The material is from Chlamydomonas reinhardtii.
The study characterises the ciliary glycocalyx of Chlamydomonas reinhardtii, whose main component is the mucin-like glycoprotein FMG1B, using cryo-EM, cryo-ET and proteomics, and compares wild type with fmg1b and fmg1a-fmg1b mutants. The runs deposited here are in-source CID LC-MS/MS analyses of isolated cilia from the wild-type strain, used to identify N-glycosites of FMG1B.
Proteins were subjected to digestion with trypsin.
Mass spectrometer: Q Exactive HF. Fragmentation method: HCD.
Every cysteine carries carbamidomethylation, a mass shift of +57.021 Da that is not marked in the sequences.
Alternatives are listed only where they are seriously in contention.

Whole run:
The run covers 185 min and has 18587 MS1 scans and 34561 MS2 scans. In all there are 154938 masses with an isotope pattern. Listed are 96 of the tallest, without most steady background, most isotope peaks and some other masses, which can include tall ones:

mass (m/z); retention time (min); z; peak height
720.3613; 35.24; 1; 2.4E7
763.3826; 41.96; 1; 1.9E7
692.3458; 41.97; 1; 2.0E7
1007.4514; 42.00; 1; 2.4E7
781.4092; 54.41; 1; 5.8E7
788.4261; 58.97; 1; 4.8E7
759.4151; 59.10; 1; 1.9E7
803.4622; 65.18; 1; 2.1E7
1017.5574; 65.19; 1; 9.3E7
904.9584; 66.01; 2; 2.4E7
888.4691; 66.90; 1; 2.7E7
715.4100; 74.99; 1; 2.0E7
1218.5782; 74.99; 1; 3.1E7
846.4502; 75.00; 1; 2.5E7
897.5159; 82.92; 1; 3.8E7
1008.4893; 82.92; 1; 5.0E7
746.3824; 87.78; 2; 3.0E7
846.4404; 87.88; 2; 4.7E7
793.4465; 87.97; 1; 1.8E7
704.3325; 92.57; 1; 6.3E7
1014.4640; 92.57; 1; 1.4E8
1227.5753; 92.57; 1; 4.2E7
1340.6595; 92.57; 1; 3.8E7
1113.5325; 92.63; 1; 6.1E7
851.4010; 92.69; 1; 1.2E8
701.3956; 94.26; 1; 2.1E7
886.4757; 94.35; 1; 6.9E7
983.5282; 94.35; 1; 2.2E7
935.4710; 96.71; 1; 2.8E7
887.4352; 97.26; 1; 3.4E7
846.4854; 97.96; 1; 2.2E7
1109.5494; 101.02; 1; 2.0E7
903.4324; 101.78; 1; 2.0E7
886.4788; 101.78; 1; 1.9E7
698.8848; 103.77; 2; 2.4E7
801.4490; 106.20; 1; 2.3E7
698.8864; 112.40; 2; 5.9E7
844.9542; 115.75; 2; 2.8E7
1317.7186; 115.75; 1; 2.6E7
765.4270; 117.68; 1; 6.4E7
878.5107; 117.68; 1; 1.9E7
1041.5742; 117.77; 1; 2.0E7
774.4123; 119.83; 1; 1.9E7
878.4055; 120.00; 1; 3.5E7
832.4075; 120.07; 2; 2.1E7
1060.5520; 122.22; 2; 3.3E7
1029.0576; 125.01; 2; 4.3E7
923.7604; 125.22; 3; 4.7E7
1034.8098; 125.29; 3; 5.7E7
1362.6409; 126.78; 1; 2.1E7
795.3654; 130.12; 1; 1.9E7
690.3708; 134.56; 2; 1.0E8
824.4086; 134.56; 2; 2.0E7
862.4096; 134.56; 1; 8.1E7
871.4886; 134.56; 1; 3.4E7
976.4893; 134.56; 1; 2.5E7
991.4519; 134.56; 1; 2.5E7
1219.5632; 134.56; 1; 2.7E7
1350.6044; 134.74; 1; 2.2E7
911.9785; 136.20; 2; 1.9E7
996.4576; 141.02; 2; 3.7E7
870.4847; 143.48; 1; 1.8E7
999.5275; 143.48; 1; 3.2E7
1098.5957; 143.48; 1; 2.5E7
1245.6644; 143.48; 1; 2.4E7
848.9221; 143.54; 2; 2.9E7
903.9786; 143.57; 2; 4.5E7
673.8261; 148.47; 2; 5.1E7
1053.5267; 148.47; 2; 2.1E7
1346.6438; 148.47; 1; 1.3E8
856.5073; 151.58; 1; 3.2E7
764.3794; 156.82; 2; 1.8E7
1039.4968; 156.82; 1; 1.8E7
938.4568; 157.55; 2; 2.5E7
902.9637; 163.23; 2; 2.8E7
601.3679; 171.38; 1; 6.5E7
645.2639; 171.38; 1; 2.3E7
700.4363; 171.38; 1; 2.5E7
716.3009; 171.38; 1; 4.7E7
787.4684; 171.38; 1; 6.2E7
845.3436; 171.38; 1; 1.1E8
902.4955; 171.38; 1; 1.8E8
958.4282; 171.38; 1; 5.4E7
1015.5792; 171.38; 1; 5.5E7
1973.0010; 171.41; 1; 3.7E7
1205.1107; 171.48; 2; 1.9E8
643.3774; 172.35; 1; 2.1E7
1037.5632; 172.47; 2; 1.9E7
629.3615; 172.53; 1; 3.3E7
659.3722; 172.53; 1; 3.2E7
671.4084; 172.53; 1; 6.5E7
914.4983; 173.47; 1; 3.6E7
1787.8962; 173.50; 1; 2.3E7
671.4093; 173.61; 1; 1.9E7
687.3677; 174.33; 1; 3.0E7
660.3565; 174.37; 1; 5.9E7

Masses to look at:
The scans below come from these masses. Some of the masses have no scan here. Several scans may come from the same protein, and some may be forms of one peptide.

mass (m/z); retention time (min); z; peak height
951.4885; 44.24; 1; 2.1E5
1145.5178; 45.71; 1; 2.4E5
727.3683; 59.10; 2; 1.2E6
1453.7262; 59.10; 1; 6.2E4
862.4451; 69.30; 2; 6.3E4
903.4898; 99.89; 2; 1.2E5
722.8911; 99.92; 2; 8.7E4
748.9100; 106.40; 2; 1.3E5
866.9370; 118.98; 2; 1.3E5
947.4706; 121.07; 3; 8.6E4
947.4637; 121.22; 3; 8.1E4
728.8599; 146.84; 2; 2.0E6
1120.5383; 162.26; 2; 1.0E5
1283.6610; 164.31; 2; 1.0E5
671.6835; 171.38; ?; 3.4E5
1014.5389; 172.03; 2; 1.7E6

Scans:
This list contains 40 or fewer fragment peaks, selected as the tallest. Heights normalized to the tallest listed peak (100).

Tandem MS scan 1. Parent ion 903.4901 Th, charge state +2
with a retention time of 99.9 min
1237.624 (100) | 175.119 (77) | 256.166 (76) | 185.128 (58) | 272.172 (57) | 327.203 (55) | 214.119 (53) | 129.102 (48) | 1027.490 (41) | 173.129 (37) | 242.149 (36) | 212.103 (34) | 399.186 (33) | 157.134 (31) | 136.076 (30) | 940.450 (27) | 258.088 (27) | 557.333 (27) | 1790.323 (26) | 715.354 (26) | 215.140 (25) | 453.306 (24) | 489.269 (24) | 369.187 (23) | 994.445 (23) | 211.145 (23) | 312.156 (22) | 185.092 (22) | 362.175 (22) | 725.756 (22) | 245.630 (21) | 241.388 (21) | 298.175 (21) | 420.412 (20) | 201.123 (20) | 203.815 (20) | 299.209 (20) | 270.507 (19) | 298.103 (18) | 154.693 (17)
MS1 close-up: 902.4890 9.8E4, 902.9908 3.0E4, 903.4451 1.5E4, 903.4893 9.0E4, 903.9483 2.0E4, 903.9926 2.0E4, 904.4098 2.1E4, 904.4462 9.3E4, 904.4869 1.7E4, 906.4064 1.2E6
Assignment: LAAALQPLSGPAGGASGPNR via the M+1 peak
Confidence: highly likely, 90%
Protein: EF-hand domain-containing protein (CHLRE_03g144607v5, A0A2K3DV58)
Annotated peaks: {"y14": 1237.624, "y1": 175.119, "b3": 256.166, "b2": 185.128, "b4": 327.203, "internal AAA": 214.119, "y12": 1027.490, "a2": 157.134, "y11": 940.450, "y8": 715.354, "y3-NH3": 369.187, "internal PLS": 298.175, "a4": 299.209}

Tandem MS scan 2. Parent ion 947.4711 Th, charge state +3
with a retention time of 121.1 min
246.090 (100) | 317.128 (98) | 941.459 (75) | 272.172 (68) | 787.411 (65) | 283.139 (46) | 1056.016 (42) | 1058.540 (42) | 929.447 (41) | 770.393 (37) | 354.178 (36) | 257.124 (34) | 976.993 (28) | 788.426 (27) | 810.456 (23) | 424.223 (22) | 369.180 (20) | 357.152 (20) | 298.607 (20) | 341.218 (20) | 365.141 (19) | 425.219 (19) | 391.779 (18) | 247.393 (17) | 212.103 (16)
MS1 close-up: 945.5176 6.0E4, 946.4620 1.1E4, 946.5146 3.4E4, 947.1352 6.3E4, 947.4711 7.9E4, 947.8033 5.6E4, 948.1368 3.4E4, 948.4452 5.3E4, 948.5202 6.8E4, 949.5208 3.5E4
Assignment: MNAALDLSAAPGQAAAAAADVGDGGSTGRPR via the M+1 peak
Confidence: highly likely, 90%
Protein: Phosphodiesterase (CHLRE_02g143350v5, A0A2K3E413)
Annotated peaks: {"b2": 246.090, "b3": 317.128, "y21++": 941.459, "y2": 272.172, "y8": 787.411, "internal PGQ": 283.139, "y24++": 1056.016, "y11": 1058.540, "y8-NH3": 770.393, "internal APGQ": 354.178, "internal NAA": 257.124, "y22++": 976.993}

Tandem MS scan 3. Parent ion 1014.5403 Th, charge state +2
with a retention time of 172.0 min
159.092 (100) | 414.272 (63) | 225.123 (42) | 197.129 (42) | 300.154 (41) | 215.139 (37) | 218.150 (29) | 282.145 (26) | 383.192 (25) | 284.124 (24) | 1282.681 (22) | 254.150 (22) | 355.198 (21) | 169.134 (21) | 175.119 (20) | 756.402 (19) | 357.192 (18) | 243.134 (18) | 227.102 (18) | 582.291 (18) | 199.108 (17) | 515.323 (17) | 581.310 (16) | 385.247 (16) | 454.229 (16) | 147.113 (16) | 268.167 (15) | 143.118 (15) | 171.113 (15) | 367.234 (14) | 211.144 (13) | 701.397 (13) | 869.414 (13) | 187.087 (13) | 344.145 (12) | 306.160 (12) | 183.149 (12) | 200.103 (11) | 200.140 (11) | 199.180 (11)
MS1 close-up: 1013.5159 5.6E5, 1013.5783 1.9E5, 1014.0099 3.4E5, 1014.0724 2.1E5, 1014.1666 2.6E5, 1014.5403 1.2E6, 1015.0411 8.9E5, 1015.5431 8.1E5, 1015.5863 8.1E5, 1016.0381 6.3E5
Assignment: EIGLWFPEGVAQWTPVAK
Confidence: highly likely, 90%
Protein: Nucleoside diphosphate kinase (CHLRE_16g650550v5, A8J9H8)
Annotated peaks: {"imm(W)": 159.092, "y4": 414.272, "b2-H2O": 225.123, "internal PV": 197.129, "b3": 300.154, "a2": 215.139, "y2": 218.150, "b3-H2O": 282.145, "internal PEGV": 383.192, "internal PEG": 284.124, "y12": 1282.681, "internal PV-CO": 169.134, "internal GLW": 357.192, "b2": 243.134, "internal PE": 227.102, "internal PEGVAQ": 582.291, "internal TP": 199.108, "y5": 515.323, "b5-H2O": 581.310, "internal PEGVA": 454.229, "y1": 147.113, "internal PVA": 268.167, "internal IG-CO": 143.118, "internal IG": 171.113, "y6": 701.397, "internal AQ": 200.103, "y2-H2O": 200.140}

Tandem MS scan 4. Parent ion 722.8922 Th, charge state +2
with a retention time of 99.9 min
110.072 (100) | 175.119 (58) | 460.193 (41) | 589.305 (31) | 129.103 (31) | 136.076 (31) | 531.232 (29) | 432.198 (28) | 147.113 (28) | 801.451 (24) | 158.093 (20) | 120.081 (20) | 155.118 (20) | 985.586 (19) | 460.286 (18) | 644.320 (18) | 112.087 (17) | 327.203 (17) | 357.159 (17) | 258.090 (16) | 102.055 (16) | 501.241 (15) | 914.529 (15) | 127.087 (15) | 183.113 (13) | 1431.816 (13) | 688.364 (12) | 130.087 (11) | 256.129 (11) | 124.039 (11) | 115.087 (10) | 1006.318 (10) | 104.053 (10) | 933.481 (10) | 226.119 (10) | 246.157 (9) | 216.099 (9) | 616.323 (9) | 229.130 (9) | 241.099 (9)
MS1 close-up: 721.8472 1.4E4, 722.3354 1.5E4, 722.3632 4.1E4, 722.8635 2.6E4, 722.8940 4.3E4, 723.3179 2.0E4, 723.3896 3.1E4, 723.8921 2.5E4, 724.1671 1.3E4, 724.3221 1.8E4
Assignment: [-17.0265]-QPGGHALLVGVGGSGR
Confidence: highly likely, 90%
Protein: Uncharacterized protein (CHLRE_12g555950v5, A0A2K3D5V4)
Annotated peaks: {"imm(H)": 110.072, "y1": 175.119, "b5": 460.193, "y7": 589.305, "b6": 531.232, "a5": 432.198, "y9": 801.451, "y1-NH3": 158.093, "y11": 985.586, "b7": 644.320, "imm(R-NH3)": 112.087, "y10": 914.529, "y8": 688.364, "a7": 616.323}

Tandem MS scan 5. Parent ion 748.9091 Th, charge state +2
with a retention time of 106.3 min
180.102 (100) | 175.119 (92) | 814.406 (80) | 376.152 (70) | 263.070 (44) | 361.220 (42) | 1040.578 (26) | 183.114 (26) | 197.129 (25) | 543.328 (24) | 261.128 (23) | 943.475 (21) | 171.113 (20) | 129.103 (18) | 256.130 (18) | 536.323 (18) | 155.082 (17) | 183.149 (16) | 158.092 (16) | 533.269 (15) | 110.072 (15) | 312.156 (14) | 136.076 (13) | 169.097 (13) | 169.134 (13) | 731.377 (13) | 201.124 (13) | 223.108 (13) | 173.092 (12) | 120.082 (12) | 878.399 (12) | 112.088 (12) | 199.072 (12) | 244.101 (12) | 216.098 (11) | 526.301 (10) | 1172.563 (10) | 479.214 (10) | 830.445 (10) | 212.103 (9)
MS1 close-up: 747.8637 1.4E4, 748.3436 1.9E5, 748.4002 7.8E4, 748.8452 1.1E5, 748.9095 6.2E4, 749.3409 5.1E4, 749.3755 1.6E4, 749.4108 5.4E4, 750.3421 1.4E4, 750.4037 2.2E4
Assignment: IGATNPLASEPGTIR
Confidence: more likely than not, 80%
Protein: Nucleoside diphosphate kinase (CHLRE_16g650550v5, A8J9H8), if the peptide is right
Annotated peaks: {"y1": 175.119, "y10": 1040.578, "y5": 543.328, "b2": 171.113, "internal PGT": 256.130, "y1-NH3": 158.092, "imm(R-NH3)": 112.088, "y5-NH3": 526.301, "y8": 830.445}

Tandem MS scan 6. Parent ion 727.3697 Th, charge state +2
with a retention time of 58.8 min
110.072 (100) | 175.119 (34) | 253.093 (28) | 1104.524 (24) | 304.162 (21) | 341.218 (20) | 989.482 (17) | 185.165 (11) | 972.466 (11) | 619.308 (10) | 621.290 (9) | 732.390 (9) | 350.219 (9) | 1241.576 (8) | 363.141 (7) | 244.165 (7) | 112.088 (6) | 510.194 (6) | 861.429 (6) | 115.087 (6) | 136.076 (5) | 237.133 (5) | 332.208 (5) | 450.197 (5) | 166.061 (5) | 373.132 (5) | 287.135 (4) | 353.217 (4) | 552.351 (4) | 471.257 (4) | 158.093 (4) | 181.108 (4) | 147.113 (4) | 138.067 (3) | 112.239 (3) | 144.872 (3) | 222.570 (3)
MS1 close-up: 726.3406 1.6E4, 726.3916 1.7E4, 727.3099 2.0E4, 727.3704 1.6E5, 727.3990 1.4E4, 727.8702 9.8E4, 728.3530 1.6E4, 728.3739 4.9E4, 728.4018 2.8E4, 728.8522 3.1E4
Assignment: LVHDQELSVEER
Confidence: almost certain, 99%
Protein: 14-3-3-like protein (P52908)
Annotated peaks: {"imm(H)": 110.072, "y1": 175.119, "internal HD": 253.093, "y9": 1104.524, "y2": 304.162, "y8": 989.482, "a2": 185.165, "y8-NH3": 972.466, "y5": 619.308, "y10++": 621.290, "y6": 732.390, "b3": 350.219, "y10": 1241.576, "imm(R-NH3)": 112.088, "internal HDQE": 510.194, "y7": 861.429, "internal VH": 237.133, "b3-H2O": 332.208, "y2-NH3": 287.135, "y1-NH3": 158.093}

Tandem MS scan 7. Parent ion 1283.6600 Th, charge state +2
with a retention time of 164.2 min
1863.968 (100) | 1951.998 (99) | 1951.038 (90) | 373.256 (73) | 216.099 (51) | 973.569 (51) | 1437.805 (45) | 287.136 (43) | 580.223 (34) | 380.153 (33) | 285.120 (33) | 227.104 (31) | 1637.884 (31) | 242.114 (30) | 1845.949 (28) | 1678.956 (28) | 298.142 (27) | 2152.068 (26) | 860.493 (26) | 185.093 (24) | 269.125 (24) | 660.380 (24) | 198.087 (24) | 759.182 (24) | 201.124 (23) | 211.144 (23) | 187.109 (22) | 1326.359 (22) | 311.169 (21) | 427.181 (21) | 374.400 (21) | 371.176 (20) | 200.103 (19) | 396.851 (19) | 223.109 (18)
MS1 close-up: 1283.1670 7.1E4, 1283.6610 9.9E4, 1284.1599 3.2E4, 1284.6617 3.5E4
Assignment: GAASQSISPEAEYSTIIVTTADVVR via the M+1 peak
Confidence: more likely than not, 80%
Runners-up: GAASQ[+0.9840]SISPEAEYSTIIVTTADVVR, less likely, 5%
Deamidation and a 13C precursor both add about 1 Da.
Protein: Uncharacterized protein (CHLRE_12g555950v5, A0A2K3D5V4)
Annotated peaks (top candidate): {"y17": 1863.968, "y18": 1951.038, "y3": 373.256, "internal SQ": 216.099, "y9": 973.569, "y13": 1437.805, "b4": 287.136, "internal PE": 227.104, "y15": 1637.884, "y17-H2O": 1845.949, "internal PEA": 298.142, "y8": 860.493, "internal SP": 185.093, "b4-H2O": 269.125, "y6": 660.380, "internal SQ-H2O": 198.087, "internal SI": 201.124, "internal PEAE": 427.181, "b3": 200.103}

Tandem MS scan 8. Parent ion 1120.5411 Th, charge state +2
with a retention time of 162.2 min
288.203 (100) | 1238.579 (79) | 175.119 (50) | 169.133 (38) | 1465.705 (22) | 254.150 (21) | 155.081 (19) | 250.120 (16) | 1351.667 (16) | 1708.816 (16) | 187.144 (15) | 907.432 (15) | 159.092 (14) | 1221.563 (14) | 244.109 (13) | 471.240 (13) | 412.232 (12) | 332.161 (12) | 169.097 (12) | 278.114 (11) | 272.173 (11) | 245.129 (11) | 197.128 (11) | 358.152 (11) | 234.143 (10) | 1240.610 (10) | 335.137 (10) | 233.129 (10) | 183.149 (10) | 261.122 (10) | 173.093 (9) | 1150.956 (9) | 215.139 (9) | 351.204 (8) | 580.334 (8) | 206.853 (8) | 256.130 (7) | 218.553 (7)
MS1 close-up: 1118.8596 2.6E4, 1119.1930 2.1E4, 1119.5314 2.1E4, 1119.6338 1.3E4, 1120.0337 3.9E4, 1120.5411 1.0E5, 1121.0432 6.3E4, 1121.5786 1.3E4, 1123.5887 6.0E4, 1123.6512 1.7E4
Assignment: NYGPVGWNIPYAFNENDLR via the M+1 peak
Confidence: almost certain, 99%
Protein: Uncharacterized protein (CHLRE_12g555950v5, A0A2K3D5V4)
Annotated peaks: {"y2": 288.203, "y10": 1238.579, "y1": 175.119, "internal PV-CO": 169.133, "y12": 1465.705, "internal GPV": 254.150, "internal GP": 155.081, "a2": 250.120, "y11": 1351.667, "y14": 1708.816, "y7": 907.432, "imm(W)": 159.092, "y10-NH3": 1221.563, "internal GW": 244.109, "internal GWNI": 471.240, "internal PYA": 332.161, "b2": 278.114, "internal PV": 197.128, "internal GWN": 358.152, "b3": 335.137, "internal PY-CO": 233.129, "internal PY": 261.122}

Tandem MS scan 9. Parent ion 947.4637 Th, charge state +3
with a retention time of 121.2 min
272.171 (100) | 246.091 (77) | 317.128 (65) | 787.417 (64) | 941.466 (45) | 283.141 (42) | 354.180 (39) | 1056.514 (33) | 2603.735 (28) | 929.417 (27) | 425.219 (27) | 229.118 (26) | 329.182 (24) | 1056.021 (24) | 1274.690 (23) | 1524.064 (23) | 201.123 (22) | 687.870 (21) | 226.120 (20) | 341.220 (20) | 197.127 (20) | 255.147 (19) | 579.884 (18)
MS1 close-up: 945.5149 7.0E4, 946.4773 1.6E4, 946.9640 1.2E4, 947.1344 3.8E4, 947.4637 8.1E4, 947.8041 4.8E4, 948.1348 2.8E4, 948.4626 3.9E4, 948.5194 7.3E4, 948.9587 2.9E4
Assignment: MNAALDLSAAPGQAAAAAADVGDGGSTGRPR via the M+1 peak
Confidence: about even, 60%
Protein: Phosphodiesterase (CHLRE_02g143350v5, A0A2K3E413), if the peptide is right
Annotated peaks: {"y2": 272.171, "b2": 246.091, "b3": 317.128, "y8": 787.417, "y21++": 941.466, "internal PGQ": 283.141, "internal APGQ": 354.180, "y24++ iso1": 1056.514, "internal LD": 229.118, "y24++": 1056.021, "internal LS": 201.123, "internal APG": 226.120, "y2-NH3": 255.147}

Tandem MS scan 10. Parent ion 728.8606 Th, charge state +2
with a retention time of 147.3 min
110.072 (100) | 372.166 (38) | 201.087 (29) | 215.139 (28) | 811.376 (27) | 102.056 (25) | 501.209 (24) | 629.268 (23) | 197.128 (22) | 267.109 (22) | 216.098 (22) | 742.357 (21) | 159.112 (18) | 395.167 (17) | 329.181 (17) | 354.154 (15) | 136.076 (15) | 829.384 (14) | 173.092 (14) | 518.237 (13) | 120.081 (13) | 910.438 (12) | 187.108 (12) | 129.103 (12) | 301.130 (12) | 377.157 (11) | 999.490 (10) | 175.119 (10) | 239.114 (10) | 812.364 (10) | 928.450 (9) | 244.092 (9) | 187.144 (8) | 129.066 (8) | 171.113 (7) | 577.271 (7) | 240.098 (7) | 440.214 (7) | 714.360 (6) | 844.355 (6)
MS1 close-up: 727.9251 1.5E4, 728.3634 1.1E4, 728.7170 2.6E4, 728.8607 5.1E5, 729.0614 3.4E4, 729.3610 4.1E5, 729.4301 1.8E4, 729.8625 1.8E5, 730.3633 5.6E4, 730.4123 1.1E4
Assignment: ASVAEARPEQDQR
Confidence: about even, 55%
Protein: Uncharacterized protein (CHLRE_09g396920v5, A0A2K3DEP2), if the peptide is right
Annotated peaks: {"imm(E)": 102.056, "b4": 329.181, "y7-H2O": 910.438, "y8": 999.490, "y1": 175.119, "y7": 928.450, "b5-H2O": 440.214}

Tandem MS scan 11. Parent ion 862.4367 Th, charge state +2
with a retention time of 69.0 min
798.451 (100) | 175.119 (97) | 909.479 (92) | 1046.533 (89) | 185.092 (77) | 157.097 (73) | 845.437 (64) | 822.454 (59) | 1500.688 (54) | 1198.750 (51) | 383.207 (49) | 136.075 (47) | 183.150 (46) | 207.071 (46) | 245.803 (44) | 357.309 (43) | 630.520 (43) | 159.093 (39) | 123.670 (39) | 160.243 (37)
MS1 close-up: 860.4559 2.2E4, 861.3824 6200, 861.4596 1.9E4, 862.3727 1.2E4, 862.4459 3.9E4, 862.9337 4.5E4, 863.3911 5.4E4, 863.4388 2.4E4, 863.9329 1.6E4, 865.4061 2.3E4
Assignment: SPLENHHSAASFSALR
Confidence: highly likely, 90%
Protein: Phosphodiesterase (CHLRE_02g143350v5, A0A2K3E413)
Annotated peaks: {"y1": 175.119, "y9": 909.479, "y10": 1046.533, "b2": 185.092, "a2": 157.097, "y8": 822.454}

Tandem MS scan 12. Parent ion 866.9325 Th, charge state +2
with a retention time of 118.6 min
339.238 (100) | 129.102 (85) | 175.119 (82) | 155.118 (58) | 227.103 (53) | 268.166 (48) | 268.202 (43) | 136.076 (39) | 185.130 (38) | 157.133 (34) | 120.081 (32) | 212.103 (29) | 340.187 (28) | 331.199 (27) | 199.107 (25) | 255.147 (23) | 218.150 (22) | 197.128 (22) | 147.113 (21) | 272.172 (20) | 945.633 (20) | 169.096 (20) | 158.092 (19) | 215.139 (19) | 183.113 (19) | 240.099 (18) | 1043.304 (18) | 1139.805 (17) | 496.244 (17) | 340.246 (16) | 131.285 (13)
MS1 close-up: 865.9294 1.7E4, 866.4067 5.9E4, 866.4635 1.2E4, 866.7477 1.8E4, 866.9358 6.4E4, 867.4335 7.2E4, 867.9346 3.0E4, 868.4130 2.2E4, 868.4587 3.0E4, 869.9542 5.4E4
Assignment: no peptide assigned

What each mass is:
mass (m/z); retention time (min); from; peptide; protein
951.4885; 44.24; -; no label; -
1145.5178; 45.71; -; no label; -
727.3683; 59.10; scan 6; LVHDQELSVEER; 14-3-3-like protein (P52908)
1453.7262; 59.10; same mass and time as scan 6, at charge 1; LVHDQELSVEER; 14-3-3-like protein (P52908)
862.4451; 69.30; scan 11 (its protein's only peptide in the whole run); SPLENHHSAASFSALR; Phosphodiesterase (A0A2K3E413) (rests on one peptide)
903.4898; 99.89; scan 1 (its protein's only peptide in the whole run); LAAALQPLSGPAGGASGPNR via the M+1 peak; EF-hand domain-containing protein (A0A2K3DV58) (rests on one peptide)
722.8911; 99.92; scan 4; [-17.0265]-QPGGHALLVGVGGSGR; Uncharacterized protein (A0A2K3D5V4)
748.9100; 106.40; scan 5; IGATNPLASEPGTIR (uncertain); Nucleoside diphosphate kinase (A8J9H8), if the peptide is right
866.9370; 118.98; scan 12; no label; -
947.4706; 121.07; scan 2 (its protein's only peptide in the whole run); MNAALDLSAAPGQAAAAAADVGDGGSTGRPR via the M+1 peak; Phosphodiesterase (A0A2K3E413) (rests on one peptide)
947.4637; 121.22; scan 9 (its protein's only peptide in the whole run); MNAALDLSAAPGQAAAAAADVGDGGSTGRPR via the M+1 peak (uncertain); Phosphodiesterase (A0A2K3E413), if the peptide is right (rests on one peptide)
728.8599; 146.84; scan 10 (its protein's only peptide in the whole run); ASVAEARPEQDQR (uncertain); Uncharacterized protein (A0A2K3DEP2), if the peptide is right (rests on one peptide)
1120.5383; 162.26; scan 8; NYGPVGWNIPYAFNENDLR via the M+1 peak; Uncharacterized protein (A0A2K3D5V4)
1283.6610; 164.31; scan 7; GAASQSISPEAEYSTIIVTTADVVR via the M+1 peak (uncertain); Uncharacterized protein (A0A2K3D5V4)
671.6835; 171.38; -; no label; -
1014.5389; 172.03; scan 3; EIGLWFPEGVAQWTPVAK; Nucleoside diphosphate kinase (A8J9H8)

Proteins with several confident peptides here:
- Scans 2 and 11: 2 peptides of Phosphodiesterase (CHLRE_02g143350v5, A0A2K3E413). These scans cover residues 653-683 and 985-1000 of its 1235 residues. Scan 9 may belong here too.
- Scans 4, 7 and 8: 3 peptides of Uncharacterized protein (CHLRE_12g555950v5, A0A2K3D5V4). These scans cover residues 2565-2589, 2965-2980 and 4223-4241 of its 4757 residues.